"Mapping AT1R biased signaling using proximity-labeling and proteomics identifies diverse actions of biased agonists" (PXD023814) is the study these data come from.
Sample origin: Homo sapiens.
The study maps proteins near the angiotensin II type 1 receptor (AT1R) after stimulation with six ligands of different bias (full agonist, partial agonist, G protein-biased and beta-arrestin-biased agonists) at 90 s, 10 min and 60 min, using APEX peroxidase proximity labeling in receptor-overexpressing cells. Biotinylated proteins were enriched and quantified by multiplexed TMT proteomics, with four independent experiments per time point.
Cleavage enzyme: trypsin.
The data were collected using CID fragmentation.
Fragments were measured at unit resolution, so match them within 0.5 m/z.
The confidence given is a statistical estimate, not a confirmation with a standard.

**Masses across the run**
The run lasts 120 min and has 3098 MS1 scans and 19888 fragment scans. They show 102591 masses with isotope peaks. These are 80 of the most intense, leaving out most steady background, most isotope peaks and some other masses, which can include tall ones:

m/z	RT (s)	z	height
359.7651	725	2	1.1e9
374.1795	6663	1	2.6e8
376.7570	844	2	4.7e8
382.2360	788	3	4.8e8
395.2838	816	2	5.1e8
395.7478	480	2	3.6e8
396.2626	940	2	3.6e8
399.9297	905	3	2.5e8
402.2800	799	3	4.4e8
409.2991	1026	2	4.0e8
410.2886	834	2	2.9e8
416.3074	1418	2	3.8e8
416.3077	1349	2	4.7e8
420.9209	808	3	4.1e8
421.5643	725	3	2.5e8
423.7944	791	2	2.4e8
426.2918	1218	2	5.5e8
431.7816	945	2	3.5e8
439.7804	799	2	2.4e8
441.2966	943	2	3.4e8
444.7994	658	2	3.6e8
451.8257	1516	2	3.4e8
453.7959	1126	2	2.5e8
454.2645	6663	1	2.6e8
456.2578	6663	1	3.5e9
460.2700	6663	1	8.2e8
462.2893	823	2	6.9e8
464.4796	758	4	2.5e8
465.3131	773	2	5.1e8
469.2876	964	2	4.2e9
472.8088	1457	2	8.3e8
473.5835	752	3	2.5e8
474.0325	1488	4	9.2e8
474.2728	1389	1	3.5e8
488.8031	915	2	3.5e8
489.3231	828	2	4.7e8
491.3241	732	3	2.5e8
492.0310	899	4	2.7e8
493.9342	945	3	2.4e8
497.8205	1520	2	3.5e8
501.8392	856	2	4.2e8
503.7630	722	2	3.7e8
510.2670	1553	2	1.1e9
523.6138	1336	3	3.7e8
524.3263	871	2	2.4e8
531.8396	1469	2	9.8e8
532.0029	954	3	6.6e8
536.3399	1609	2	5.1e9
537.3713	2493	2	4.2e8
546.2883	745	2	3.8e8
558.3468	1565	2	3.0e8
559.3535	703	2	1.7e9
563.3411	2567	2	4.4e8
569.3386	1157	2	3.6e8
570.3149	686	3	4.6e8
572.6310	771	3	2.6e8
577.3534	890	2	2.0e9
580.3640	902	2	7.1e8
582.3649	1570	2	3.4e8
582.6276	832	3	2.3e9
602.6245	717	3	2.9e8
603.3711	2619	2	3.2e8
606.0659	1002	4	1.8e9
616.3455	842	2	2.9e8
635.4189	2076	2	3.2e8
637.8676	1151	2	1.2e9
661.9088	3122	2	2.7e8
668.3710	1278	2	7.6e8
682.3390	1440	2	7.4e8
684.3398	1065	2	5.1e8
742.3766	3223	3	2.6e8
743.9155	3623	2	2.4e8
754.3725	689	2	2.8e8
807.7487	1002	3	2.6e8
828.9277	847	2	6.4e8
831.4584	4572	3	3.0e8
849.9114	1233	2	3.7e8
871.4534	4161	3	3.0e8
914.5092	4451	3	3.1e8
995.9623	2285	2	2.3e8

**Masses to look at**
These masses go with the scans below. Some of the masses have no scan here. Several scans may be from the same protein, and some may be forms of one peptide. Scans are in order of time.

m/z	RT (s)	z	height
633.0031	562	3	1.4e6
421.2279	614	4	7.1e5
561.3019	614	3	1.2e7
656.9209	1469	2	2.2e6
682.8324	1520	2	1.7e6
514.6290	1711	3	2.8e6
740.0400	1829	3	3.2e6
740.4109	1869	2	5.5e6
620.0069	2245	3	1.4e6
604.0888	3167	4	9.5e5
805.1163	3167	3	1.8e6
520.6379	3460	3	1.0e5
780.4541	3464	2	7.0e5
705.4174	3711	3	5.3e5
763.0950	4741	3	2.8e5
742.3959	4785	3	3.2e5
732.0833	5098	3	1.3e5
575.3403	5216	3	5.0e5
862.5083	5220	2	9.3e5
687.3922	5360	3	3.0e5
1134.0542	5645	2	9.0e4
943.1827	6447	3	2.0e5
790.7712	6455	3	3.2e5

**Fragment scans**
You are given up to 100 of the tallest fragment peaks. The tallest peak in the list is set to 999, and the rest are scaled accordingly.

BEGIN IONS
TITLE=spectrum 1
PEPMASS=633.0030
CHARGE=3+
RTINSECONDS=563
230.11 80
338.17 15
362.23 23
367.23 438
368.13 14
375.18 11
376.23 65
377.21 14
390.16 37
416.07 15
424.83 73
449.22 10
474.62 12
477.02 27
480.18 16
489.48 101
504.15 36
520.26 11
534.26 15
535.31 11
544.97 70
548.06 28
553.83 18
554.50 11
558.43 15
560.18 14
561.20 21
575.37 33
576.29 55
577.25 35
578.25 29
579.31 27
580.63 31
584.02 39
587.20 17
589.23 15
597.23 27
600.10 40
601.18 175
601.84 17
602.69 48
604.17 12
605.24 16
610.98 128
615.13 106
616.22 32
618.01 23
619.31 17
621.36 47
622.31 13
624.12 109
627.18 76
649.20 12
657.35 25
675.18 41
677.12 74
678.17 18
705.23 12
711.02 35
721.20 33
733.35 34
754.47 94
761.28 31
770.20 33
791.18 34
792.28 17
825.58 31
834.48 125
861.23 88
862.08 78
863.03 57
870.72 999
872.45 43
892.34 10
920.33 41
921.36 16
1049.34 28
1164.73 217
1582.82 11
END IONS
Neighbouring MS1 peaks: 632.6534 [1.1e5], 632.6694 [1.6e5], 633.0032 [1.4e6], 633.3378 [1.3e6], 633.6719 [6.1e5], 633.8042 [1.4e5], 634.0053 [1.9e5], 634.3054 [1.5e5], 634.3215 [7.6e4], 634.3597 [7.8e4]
Ions assigned: a1 362.23, y2++ 367.23, y1 376.23, y1 13C 377.21, b1 390.16, y3++ 424.83, b2 477.02, y4++ 489.48, b3 548.06, y6++ 610.98, precursor-H2O+++ 627.18, y7++ 675.18, b4 677.12, b4 13C 678.17, y8++ 711.02, y2 733.35, y9++ 754.47, b9++ 761.28, b5 791.18, b5 13C 792.28, b6 920.33, b6 13C 921.36, b7 1049.34
Proposed sequence: [TMT6plex]-C[Carbamidomethyl]SAENEEDK[TMT6plex]K[TMT6plex], 99%
Protein: Semaphorin-6D (SEMA6D, Q8NFY4)

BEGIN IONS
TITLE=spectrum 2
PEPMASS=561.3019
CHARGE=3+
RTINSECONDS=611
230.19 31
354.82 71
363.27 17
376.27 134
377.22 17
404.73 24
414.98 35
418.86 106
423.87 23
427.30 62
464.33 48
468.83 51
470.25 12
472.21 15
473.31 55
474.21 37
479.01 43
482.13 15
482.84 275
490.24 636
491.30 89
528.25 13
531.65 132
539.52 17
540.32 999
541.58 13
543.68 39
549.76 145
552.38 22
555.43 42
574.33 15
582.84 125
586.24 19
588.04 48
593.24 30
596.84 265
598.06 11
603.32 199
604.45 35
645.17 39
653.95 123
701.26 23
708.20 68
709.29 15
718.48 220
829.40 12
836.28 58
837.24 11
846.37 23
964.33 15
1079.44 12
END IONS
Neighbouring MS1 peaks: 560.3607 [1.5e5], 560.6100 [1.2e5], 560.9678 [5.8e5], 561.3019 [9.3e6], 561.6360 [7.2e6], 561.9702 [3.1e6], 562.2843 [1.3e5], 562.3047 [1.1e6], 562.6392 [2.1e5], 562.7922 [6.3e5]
Ions assigned: b4++ 354.82, y1 376.27, y1 13C 377.22, b5++ 418.86, y5++ 423.87, b2 464.33, y2-NH3 473.31, b6++ 482.84, y2 490.24, y2 13C 491.30, b7-NH3++ or b7-H2O++ 531.65, b7++ 540.32, precursor-H2O+++ 555.43, b3 593.24, b8++ 596.84, y3 603.32, y3 13C 604.45, b9++ 653.95, y4-NH3 701.26, b4 708.20, b4 13C 709.29, y4 718.48, b5 836.28, b5 13C 837.24, y5 846.37, b7 1079.44
Proposed sequence: [TMT6plex]-PHEDQQDINK[TMT6plex], 99%
Protein: Erbin (ERBIN, Q96RT1)

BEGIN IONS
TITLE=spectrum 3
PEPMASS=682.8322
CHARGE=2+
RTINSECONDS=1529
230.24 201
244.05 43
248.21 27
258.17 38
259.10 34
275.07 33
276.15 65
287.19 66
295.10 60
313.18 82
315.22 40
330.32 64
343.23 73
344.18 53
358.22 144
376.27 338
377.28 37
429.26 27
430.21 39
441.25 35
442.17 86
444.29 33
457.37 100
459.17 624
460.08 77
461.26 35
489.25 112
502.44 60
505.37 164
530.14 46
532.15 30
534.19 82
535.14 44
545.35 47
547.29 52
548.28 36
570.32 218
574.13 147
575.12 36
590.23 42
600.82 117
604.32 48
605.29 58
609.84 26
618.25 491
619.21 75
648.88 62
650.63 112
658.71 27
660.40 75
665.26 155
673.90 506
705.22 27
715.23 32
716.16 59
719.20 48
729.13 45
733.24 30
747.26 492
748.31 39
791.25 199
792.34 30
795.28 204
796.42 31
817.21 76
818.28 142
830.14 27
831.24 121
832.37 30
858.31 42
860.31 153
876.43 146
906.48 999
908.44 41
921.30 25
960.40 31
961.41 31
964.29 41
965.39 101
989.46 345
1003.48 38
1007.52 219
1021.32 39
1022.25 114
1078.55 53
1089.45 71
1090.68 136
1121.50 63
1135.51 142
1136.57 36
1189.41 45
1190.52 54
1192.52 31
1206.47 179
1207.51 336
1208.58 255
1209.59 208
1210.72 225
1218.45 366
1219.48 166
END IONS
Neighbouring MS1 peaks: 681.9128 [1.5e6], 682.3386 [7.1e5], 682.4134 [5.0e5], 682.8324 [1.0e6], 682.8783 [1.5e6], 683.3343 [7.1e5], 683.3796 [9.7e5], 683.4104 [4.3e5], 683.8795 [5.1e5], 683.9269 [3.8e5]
Ions assigned: y2 275.07, a1 315.22, b1 343.23, y4-NH3 442.17, b2 444.29, y4 459.17, y4 13C 460.08, b3 545.35, y5 574.13, y5 13C 575.12, b4 660.40, precursor-H2O++ 673.90, y6 705.22, b5 791.25, b5 13C 792.34, b6 906.48, y8 921.30, b7 1003.48, y9 1022.25, a9 1190.52, b9 1218.45, b9 13C 1219.48
Proposed sequence: [TMT6plex]-LTTDMDPSQQ, 99%
Protein: Intersectin-1 (ITSN1, Q15811)

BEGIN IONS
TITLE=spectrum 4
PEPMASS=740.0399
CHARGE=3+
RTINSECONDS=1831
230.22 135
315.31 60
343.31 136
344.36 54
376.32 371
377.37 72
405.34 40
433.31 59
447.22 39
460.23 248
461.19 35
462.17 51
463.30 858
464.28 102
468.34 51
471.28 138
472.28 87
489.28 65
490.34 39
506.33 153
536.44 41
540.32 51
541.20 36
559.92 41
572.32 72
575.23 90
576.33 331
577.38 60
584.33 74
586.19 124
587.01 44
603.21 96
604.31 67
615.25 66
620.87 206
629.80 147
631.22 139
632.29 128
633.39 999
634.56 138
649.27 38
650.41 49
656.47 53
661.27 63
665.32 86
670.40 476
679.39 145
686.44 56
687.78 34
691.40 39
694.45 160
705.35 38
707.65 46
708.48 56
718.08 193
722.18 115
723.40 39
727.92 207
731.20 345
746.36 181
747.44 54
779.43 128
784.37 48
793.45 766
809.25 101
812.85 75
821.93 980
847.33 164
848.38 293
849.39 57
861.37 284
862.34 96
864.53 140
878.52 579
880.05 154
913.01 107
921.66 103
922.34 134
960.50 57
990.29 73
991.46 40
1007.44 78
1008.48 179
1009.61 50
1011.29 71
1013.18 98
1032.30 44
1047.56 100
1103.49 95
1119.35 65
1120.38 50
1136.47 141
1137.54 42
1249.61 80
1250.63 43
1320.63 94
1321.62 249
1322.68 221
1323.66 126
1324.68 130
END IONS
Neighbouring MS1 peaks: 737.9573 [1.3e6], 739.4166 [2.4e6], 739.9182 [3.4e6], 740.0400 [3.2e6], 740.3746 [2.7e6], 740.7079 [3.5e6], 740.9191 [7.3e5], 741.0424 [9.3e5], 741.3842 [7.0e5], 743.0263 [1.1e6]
Ions assigned: y1 376.32, y1 13C 377.37, b2 460.23, b2 13C 461.19, y2 463.30, y2 13C 464.28, b7++ 506.33, y3 576.33, y3 13C 577.38, b8++ 586.19, b9-H2O++ 620.87, b9++ 629.80, y4 633.39, y4 13C 634.56, b10-H2O++ 670.40, b10++ 679.39, b4 694.45, y11++ 705.35, b11-H2O++ 727.92, y5 746.36, y5 13C 747.44, b12-H2O++ 784.37, b12++ 793.45, b5 809.25, b13-H2O++ 812.85, b13++ 821.93, y6 861.37, y6 13C 862.34, b14++ 878.52, y14++ 880.05, b15-H2O++ 913.01, b15++ 922.34, y7 960.50, y8 1047.56
Proposed sequence: [TMT6plex]-TEPHDSDC[Carbamidomethyl]SVDLGISK[TMT6plex], 99%
Protein: Erbin (ERBIN, Q96RT1)

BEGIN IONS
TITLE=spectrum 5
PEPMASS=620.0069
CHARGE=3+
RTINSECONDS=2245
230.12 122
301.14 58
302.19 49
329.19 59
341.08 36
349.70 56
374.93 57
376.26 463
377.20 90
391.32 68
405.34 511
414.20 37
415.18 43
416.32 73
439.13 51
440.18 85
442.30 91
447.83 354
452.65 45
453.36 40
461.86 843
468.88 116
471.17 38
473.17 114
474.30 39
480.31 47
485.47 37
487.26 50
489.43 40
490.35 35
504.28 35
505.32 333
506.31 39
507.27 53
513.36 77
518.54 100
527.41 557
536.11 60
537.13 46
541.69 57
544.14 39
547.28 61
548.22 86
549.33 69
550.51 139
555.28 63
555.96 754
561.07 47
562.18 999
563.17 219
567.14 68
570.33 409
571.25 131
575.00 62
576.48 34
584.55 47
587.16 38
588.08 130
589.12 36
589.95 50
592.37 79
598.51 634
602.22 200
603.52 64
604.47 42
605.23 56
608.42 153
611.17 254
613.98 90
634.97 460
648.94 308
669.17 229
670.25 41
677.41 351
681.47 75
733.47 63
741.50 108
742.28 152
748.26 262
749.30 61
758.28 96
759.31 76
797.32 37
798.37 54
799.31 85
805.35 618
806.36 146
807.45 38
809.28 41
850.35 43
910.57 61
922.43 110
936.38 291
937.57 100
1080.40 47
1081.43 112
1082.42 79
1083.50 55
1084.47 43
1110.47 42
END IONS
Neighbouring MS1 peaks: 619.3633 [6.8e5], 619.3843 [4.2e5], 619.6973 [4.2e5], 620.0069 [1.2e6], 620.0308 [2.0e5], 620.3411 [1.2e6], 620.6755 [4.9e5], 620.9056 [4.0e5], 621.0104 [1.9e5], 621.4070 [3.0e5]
Ions assigned: y1 376.26, y1 13C 377.20, b5++ 405.34, b6++ 461.86, y6++ 468.88, b2 480.31, y2-H2O 487.26, y2 505.32, y2 13C 506.31, b7++ 527.41, b8++ 555.96, y3 562.18, y3 13C 563.17, b3 567.14, precursor-H2O+++ 613.98, b9++ 648.94, b10++ 677.41, b11++ 742.28, y4 748.26, y4 13C 749.30, y11++ 758.28, y5 805.35, y5 13C 806.36, b5 809.28, b6 922.43, y6 936.38, y6 13C 937.57, b8 1110.47
Proposed sequence: [TMT6plex]-IHSNQIMGWGEK[TMT6plex], 99%
Protein: TRAF2 and NCK-interacting protein kinase (TNIK, Q9UKE5)

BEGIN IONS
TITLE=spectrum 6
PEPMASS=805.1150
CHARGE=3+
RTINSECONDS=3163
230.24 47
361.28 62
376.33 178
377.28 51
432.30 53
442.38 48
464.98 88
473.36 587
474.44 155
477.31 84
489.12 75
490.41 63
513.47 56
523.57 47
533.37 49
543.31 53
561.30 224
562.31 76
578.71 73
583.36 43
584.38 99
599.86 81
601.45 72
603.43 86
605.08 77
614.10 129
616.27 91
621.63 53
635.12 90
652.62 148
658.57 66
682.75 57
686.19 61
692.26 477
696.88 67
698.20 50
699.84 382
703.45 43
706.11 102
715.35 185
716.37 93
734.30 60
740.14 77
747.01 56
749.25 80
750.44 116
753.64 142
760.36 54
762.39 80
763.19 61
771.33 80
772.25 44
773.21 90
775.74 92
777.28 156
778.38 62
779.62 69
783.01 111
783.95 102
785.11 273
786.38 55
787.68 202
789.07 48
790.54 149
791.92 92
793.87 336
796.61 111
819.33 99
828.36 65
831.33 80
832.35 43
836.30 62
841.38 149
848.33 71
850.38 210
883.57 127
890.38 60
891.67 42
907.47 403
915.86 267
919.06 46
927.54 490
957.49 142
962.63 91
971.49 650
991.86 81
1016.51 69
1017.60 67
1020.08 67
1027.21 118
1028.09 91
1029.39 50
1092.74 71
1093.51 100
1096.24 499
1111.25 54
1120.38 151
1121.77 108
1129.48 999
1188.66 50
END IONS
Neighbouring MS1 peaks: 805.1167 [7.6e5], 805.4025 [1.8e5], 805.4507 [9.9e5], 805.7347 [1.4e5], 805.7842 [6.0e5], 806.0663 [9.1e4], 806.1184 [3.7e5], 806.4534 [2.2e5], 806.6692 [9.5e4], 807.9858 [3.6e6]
Ions assigned: b1 361.28, y1 376.33, y1 13C 377.28, b2 432.30, y2 473.36, y2 13C 474.44, a3 533.37, b3-H2O 543.31, b3 561.30, b3 13C 562.31, y3-H2O 583.36, y3-NH3 584.38, y3 601.45, b9++ 635.12, b4 692.26, b10++ 699.84, y4 715.35, y4 13C 716.37, b12++ 793.87, b5 848.33, b13++ 850.38, b14++ 907.47, b15++ 971.49, y15++ 991.86, y7 1016.51, y16++ 1027.21
Proposed sequence: [TMT6plex]-MAEMRPPLIETSINQPK[TMT6plex], 99%
Protein: Erbin (ERBIN, Q96RT1)

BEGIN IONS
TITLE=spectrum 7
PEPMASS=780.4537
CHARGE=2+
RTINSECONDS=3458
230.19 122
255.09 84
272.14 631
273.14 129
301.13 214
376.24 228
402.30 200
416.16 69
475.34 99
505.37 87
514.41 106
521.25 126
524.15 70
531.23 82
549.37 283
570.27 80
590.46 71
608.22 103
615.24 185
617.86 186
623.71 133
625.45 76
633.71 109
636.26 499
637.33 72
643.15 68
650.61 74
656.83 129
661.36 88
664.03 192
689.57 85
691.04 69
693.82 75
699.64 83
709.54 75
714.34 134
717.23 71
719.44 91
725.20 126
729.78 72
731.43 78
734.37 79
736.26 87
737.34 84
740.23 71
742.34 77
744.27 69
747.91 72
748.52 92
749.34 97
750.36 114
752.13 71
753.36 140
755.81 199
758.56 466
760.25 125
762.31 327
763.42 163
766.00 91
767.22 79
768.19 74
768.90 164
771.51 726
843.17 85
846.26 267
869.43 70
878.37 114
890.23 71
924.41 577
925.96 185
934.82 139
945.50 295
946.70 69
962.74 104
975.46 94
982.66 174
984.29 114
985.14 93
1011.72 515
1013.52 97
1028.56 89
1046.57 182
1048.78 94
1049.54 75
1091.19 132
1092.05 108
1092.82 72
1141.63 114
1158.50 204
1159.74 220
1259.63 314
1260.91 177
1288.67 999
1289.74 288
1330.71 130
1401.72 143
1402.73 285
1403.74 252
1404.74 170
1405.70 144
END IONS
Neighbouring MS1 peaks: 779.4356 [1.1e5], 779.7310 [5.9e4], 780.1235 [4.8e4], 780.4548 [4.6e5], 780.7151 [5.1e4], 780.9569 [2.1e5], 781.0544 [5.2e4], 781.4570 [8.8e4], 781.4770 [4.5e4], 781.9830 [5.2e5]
Ions assigned: y2-NH3 255.09, y2 272.14, b1 301.13, b2 402.30, y4 514.41, a3 521.25, b3-H2O 531.23, b3 549.37, a4 608.22, y5 615.24, b4 636.26, b4 13C 637.33, y6 714.34, precursor-H2O++ 771.51, b6 846.26, y8 924.41, b7 945.50, y9 1011.72, b8-H2O 1028.56, b8 1046.57, b9-H2O or y10-NH3 1141.63, y10 1158.50, b9 1159.74, y11 1259.63, b10 1288.67, b10 13C 1289.74
Proposed sequence: [TMT6plex]-ATFSPIVTLEPR, 99%
Protein: Ankyrin-2 (ANK2, Q01484)

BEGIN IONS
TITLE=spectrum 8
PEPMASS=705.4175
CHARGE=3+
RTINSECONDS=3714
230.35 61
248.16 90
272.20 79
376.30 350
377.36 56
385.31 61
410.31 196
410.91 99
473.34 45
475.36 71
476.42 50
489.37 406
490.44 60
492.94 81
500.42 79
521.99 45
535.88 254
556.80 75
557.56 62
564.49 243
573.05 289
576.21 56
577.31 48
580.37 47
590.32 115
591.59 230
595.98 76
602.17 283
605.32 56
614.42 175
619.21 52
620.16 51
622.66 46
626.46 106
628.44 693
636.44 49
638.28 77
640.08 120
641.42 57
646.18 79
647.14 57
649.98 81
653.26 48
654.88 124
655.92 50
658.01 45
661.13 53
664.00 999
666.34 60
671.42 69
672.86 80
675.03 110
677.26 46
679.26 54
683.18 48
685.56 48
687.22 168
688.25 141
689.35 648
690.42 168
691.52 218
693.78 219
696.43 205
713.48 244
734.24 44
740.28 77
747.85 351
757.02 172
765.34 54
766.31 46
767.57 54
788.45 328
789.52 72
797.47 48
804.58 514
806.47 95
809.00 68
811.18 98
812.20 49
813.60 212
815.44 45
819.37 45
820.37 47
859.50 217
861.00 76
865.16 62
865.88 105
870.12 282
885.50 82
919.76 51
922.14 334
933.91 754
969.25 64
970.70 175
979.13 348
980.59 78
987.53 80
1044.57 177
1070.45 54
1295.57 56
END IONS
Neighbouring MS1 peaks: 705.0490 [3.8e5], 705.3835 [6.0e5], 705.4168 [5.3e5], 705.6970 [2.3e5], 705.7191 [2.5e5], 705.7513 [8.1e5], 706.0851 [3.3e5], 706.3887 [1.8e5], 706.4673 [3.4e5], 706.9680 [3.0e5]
Ions assigned: y1 376.30, y1 13C 377.36, y2 489.37, y2 13C 490.44, b7++ 535.88, b8++ 564.49, y9++ 591.59, y3 602.17, b9++ 628.44, b10-H2O++ 654.88, b10++ 664.00, y4-H2O 671.42, y4 689.35, y4 13C 690.42, b4 691.52, b11++ 713.48, b12-H2O++ 747.85, b12++ 757.02, y5 788.45, y5 13C 789.52, b5 or b13-H2O++ 804.58, b13++ 813.60, y6 859.50, b14++ 870.12, y7 987.53, y8 1044.57, b7 1070.45
Proposed sequence: [TMT6plex]-SFINIEHGQAVSLLK[TMT6plex], 99%
Protein: Erbin (ERBIN, Q96RT1)

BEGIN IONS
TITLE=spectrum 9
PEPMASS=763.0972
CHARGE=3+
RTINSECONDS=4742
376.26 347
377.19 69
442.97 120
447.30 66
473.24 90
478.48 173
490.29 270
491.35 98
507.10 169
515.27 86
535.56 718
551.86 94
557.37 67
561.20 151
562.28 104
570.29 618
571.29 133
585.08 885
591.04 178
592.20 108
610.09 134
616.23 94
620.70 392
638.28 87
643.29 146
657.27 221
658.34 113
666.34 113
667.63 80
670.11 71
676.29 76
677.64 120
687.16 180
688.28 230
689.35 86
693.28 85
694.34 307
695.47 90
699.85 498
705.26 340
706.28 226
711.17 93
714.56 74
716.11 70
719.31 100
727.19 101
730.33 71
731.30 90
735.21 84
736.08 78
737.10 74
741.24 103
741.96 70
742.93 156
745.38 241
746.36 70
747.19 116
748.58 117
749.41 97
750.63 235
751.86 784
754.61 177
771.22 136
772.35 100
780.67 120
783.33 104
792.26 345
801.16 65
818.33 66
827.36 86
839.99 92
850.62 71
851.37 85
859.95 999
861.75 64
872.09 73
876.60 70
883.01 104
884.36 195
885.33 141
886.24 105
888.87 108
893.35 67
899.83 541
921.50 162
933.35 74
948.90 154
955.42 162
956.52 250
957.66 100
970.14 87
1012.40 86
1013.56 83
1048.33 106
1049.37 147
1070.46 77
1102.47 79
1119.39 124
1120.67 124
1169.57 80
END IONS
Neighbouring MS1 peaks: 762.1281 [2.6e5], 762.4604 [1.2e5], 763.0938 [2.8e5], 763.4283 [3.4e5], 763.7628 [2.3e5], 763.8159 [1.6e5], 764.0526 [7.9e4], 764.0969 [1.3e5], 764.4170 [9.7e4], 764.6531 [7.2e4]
Ions assigned: y1 376.26, y1 13C 377.19, y2 490.29, y2 13C 491.35, b9++ 535.56, b3 561.20, b10++ 585.08, b11++ 620.70, y10++ 638.28, y4 705.26, b13++ 735.21, b5 771.22, b14++ 792.26, y5 818.33, b6 884.36, b6 13C 885.33, b16++ 899.83, y6 933.35, b7 955.42, b17++ 956.52, b8 1012.40, y7 1048.33, y8-NH3 1102.47, y8 1119.39
Proposed sequence: [TMT6plex]-MSLPLLAGGVADDINTNK[TMT6plex], 99%
Protein: Disks large-associated protein 5 (DLGAP5, Q15398)

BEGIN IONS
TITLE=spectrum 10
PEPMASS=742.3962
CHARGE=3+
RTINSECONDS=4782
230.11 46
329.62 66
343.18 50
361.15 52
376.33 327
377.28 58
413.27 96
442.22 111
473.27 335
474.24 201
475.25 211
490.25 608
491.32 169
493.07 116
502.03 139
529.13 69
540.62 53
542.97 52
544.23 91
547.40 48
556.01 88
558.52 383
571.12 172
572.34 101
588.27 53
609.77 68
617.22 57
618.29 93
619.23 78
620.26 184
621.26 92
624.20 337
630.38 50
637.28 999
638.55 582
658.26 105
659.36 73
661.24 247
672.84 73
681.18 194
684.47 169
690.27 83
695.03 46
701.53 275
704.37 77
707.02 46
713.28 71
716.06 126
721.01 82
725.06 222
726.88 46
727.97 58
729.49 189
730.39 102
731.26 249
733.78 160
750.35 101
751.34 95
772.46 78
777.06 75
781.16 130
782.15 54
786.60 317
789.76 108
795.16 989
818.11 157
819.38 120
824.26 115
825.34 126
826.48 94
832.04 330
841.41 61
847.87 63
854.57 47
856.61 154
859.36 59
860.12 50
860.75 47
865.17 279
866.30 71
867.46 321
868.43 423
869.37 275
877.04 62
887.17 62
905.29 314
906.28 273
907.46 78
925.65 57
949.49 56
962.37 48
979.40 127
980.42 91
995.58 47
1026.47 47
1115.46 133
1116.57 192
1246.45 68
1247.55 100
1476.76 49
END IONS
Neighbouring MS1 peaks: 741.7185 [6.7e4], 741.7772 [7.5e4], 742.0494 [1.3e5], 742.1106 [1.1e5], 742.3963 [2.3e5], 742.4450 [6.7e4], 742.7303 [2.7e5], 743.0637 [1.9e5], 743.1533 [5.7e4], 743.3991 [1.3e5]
Ions assigned: y1 376.33, y1 13C 377.28, b2 442.22, y2 490.25, y2 13C 491.32, b7++ 502.03, b3 529.13, y7++ 556.01, b8++ 558.52, y3-NH3 620.26, y3-NH3 13C 621.26, b9++ 624.20, y3 637.28, b4 658.26, y9++ 661.24, b10++ 681.18, y10++ 704.37, b11-H2O++ 729.49, y4 750.35, b12++ 795.16, b13-H2O++ 859.36, y5 865.17, y5 13C 866.30, b13++ 868.43, b6 905.29, b14++ 925.65, y6-NH3 962.37, y6 979.40, y6 13C 980.42, b8 1115.46, b9 1246.45
Proposed sequence: [TMT6plex]-VLSEC[Carbamidomethyl]SPLMNDIFNK[TMT6plex], 99%
Protein: Coatomer subunit beta (COPB1, P53618)

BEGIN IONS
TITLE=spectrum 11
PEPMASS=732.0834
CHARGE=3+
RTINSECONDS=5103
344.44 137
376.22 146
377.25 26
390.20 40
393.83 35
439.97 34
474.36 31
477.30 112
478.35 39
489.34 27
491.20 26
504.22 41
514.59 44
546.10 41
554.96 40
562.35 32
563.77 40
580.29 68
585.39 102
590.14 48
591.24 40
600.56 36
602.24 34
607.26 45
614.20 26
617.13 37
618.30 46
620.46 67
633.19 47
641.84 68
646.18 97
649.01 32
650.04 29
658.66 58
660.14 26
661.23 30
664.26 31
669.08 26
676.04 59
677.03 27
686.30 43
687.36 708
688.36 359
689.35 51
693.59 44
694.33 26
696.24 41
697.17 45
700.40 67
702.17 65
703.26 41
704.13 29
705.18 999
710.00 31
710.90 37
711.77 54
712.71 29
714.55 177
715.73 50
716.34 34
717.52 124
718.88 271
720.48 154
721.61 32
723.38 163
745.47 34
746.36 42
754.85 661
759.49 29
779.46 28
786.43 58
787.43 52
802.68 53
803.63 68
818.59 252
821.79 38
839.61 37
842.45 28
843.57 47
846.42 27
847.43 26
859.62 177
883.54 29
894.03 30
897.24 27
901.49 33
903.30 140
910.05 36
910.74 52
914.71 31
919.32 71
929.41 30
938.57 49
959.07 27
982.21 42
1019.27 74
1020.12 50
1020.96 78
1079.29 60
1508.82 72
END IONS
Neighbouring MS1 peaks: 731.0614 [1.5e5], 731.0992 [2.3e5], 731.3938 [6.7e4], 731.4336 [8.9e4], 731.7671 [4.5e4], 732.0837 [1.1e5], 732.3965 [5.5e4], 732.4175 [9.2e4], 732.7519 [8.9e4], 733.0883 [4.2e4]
Ions assigned: y4++ 344.44, y1 376.22, y1 13C 377.25, y2 477.30, y2 13C 478.35, b3-H2O 585.39, y4 687.36, y4 13C 688.36, b10++ 705.18, b11++ 754.85, y5 786.43, b13++ 859.62
Proposed sequence: [TMT6plex]-PIYVDC[Carbamidomethyl]FGNLVPLTK[TMT6plex], 90%
Protein: Ankyrin-2 (ANK2, Q01484)

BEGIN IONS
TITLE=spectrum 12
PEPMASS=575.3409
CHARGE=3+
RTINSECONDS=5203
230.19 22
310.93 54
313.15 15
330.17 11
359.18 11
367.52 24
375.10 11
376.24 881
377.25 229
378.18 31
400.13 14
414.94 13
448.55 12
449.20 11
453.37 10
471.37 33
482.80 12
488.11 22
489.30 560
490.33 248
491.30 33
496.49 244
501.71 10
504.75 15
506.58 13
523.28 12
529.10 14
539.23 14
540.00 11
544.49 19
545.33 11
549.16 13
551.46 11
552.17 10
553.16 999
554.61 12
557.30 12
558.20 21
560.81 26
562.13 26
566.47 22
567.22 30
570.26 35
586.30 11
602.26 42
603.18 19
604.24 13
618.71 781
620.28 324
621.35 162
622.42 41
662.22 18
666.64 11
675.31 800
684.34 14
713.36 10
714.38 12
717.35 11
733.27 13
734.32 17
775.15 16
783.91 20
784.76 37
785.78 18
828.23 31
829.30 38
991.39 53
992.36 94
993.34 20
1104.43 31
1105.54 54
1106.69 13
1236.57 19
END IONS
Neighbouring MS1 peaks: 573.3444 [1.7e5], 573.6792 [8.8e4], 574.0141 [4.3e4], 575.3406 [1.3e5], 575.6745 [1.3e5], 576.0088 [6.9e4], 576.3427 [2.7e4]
Ions assigned: y3++ 310.93, y1 376.24, y1 13C 377.25, y2-H2O 471.37, y2 489.30, y2 13C 490.33, b6++ 496.49, b7++ 553.16, y3-H2O 602.26, y3-H2O 13C 603.18, b8++ 618.71, y3 620.28, y3 13C 621.35, b9++ 675.31, b5 828.23, b6 991.39, b7 1104.43
Proposed sequence: [TMT6plex]-EQLIDYLMLK[TMT6plex], 99%
Protein: Erbin (ERBIN, Q96RT1)

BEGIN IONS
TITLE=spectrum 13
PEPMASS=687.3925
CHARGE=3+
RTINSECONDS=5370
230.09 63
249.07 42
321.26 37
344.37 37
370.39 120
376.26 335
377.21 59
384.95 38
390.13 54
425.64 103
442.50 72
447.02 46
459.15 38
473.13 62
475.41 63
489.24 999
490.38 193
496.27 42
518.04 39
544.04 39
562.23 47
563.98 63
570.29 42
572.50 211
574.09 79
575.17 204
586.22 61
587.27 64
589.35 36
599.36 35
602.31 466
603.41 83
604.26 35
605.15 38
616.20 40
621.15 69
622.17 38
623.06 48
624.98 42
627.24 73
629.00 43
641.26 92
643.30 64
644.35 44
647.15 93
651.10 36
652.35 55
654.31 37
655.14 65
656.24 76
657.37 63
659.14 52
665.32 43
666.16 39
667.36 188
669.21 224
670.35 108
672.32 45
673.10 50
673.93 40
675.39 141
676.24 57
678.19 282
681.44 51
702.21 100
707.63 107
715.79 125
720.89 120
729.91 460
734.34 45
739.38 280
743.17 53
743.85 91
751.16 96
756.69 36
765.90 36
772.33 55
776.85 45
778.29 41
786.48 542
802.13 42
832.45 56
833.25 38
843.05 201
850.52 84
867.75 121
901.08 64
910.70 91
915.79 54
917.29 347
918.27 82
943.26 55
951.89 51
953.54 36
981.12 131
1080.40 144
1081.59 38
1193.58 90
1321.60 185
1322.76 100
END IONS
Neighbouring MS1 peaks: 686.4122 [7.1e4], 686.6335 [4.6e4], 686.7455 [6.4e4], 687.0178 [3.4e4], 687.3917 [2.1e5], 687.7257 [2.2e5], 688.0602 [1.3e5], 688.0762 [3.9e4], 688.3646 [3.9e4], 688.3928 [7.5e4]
Ions assigned: y4++ 370.39, y1 376.26, y1 13C 377.21, b6++ 459.15, y2 489.24, y2 13C 490.38, y7++ 572.50, b3 575.17, y3 602.31, y3 13C 603.41, b10-H2O++ 720.89, b10++ 729.91, y4 739.38, y10++ 743.85, b11++ 786.48, b12++ 843.05, y12++ 850.52, b6 917.29, b6 13C 918.27, b7 1080.40, b7 13C 1081.59, b8 1193.58, b9 1321.60, b9 13C 1322.76
Proposed sequence: [TMT6plex]-MVDLNDYLQHILK[TMT6plex], 99%
Protein: Coatomer subunit beta (COPB1, P53618)

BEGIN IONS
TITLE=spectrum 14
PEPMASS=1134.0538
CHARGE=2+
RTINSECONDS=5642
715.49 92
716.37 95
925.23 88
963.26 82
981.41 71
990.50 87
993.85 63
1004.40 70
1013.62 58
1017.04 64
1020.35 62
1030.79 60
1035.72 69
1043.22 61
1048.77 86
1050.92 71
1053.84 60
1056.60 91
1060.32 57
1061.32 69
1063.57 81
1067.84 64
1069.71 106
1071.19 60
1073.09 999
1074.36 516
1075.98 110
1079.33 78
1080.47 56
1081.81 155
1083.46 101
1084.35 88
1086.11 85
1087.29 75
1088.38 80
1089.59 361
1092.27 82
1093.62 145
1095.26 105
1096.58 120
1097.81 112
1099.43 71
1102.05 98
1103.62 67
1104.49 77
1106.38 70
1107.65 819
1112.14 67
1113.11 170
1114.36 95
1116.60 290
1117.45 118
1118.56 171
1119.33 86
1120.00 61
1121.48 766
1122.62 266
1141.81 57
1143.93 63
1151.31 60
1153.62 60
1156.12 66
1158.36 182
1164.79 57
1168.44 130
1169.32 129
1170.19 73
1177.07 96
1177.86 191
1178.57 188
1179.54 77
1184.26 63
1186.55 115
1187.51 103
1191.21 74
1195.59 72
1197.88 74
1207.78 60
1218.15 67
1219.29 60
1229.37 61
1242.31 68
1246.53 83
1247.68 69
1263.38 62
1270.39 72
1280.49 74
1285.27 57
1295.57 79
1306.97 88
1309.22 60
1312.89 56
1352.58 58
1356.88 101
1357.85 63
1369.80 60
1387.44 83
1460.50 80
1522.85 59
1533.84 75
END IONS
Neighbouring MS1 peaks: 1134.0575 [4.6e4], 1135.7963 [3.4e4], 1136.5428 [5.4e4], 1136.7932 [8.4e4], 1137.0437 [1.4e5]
Ions assigned: -
Proposed sequence: none found

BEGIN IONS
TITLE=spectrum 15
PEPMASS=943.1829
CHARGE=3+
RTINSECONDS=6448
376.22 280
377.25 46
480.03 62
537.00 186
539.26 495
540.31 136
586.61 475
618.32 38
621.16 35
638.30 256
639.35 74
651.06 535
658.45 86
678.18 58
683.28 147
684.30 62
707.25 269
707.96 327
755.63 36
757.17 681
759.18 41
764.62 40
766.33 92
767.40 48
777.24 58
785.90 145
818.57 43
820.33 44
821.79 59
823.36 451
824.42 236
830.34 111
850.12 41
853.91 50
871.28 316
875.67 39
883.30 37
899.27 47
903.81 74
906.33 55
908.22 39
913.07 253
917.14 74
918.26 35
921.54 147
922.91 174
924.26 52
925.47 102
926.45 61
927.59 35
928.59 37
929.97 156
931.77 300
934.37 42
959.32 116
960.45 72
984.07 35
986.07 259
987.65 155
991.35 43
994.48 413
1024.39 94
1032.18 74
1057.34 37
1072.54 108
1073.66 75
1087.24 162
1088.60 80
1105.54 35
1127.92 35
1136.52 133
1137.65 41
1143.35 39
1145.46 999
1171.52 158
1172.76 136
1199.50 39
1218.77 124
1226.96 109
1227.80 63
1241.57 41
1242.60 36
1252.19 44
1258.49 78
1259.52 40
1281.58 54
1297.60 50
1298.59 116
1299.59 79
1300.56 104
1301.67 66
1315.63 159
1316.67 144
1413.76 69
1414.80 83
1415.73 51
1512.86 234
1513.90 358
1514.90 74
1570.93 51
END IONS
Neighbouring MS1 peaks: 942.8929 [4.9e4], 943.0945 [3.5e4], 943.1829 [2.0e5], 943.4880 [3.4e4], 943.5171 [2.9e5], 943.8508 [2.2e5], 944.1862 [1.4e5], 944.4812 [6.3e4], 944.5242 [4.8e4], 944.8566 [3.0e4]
Ions assigned: y1 376.22, y1 13C 377.25, y2 539.26, y2 13C 540.31, y3 638.30, y3 13C 639.35, y10++ 658.45, b5 683.28, b5 13C 684.30, b11++ 707.25, y11++ 707.96, b12++ 757.17, y4 766.33, y4 13C 767.40, b13++ 785.90, y5 823.36, y5 13C 824.42, b6 830.34, b15++ 871.28, b16++ 921.54, b7 959.32, b7 13C 960.45, b8 1072.54, b8 13C 1073.66, b20-H2O++ or b20-NH3++ 1136.52, b20++ 1145.46, b9 1171.52, b21++ 1226.96, y9-NH3 1241.57, y9-NH3 13C 1242.60, y9 1258.49, y9 13C 1259.52, y10-H2O 1297.60, y10-NH3 1298.59, y10-NH3 13C 1299.59, b10 1300.56, b10 13C 1301.67, y10 1315.63, y10 13C 1316.67, b11 1413.76, y11 1414.80, y11 13C 1415.73, b12 1512.86
Proposed sequence: [TMT6plex]-DPAGIFELVELVGNGTYGQVYK[TMT6plex], 99%
Protein: TRAF2 and NCK-interacting protein kinase (TNIK, Q9UKE5)

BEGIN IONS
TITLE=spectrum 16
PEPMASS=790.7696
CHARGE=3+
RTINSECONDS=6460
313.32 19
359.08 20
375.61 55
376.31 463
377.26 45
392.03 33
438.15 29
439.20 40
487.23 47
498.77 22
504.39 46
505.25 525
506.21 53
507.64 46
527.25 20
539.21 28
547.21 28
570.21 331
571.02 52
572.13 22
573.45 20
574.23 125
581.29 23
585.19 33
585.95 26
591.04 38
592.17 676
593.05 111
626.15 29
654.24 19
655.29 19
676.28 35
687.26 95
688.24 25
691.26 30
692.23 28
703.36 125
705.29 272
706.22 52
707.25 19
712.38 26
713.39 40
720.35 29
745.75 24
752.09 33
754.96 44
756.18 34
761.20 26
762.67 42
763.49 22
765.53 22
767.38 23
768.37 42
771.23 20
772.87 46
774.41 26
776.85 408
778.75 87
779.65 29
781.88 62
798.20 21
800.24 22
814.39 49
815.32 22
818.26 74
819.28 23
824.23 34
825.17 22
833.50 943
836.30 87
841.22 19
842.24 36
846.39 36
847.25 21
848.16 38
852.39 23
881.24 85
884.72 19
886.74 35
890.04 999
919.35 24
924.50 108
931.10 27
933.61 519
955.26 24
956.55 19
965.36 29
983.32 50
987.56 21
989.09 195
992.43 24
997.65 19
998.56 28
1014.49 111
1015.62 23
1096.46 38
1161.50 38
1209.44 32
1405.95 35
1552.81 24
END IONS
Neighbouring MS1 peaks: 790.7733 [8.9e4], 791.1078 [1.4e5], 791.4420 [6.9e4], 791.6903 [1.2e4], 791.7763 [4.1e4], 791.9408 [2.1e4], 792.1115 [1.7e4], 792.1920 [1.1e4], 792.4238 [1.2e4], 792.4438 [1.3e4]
Ions assigned: y1 376.31, y1 13C 377.26, y2-H2O 487.23, y2 505.25, y2 13C 506.21, b4 570.21, b4 13C 571.02, y3-H2O 574.23, y3 592.17, y3 13C 593.05, y4-H2O 687.26, y4-H2O 13C 688.24, b11++ 703.36, y4 705.29, y4 13C 706.22, b12++ 776.85, y11++ 778.75, b6 814.39, b6 13C 815.32, y5 818.26, y5 13C 819.28, b13++ 833.50, y12++ 852.39, b14++ 890.04, b15-H2O++ 924.50, b15++ 933.61, y6 965.36, b16-H2O++ 989.09, b8 1014.49, b8 13C 1015.62, b9 1161.50, y8 1209.44, b12 1552.81
Proposed sequence: [TMT6plex]-GPSVPFSIFDEFLLSEK[TMT6plex], 99%
Protein: Mitotic checkpoint serine/threonine-protein kinase BUB1 beta (BUB1B, O60566)

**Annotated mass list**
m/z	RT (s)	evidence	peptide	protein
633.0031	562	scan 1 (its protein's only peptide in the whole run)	[TMT6plex]-C[Carbamidomethyl]SAENEEDK[TMT6plex]K[TMT6plex]	SEMA6D (rests on one peptide)
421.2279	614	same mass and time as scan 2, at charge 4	[TMT6plex]-PHEDQQDINK[TMT6plex]	ERBIN
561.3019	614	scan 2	[TMT6plex]-PHEDQQDINK[TMT6plex]	ERBIN
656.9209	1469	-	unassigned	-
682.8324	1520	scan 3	[TMT6plex]-LTTDMDPSQQ	ITSN1
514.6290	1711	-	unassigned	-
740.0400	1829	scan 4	[TMT6plex]-TEPHDSDC[Carbamidomethyl]SVDLGISK[TMT6plex]	ERBIN
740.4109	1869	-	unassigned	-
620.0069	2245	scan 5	[TMT6plex]-IHSNQIMGWGEK[TMT6plex]	TNIK
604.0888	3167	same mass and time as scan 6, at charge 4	[TMT6plex]-MAEMRPPLIETSINQPK[TMT6plex]	ERBIN
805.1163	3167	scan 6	[TMT6plex]-MAEMRPPLIETSINQPK[TMT6plex]	ERBIN
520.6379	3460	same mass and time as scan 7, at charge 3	[TMT6plex]-ATFSPIVTLEPR	ANK2
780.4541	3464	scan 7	[TMT6plex]-ATFSPIVTLEPR	ANK2
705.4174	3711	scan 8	[TMT6plex]-SFINIEHGQAVSLLK[TMT6plex]	ERBIN
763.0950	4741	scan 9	[TMT6plex]-MSLPLLAGGVADDINTNK[TMT6plex]	DLGAP5
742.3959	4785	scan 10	[TMT6plex]-VLSEC[Carbamidomethyl]SPLMNDIFNK[TMT6plex]	COPB1
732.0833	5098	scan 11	[TMT6plex]-PIYVDC[Carbamidomethyl]FGNLVPLTK[TMT6plex]	ANK2
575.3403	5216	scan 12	[TMT6plex]-EQLIDYLMLK[TMT6plex]	ERBIN
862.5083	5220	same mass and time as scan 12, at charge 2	[TMT6plex]-EQLIDYLMLK[TMT6plex]	ERBIN
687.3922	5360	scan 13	[TMT6plex]-MVDLNDYLQHILK[TMT6plex]	COPB1
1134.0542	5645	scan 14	unassigned	-
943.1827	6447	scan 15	[TMT6plex]-DPAGIFELVELVGNGTYGQVYK[TMT6plex]	TNIK
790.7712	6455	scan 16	[TMT6plex]-GPSVPFSIFDEFLLSEK[TMT6plex]	BUB1B

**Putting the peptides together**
- Scans 2, 4, 6, 8 and 12: 5 peptides of Erbin (ERBIN, Q96RT1). These scans cover residues 520-529, 609-625, 836-851, 1288-1297 and 1382-1396 of its 1412 residues.
- Scans 5 and 15: 2 peptides of TRAF2 and NCK-interacting protein kinase (TNIK, Q9UKE5). These scans cover residues 20-41 and 1289-1300 of its 1360 residues.
- Scans 7 and 11: 2 peptides of Ankyrin-2 (ANK2, Q01484). These scans cover residues 1214-1225 and 1380-1394 of its 3957 residues.
- Scans 10 and 13: 2 peptides of Coatomer subunit beta (COPB1, P53618). These scans cover residues 619-633 and 859-871 of its 953 residues.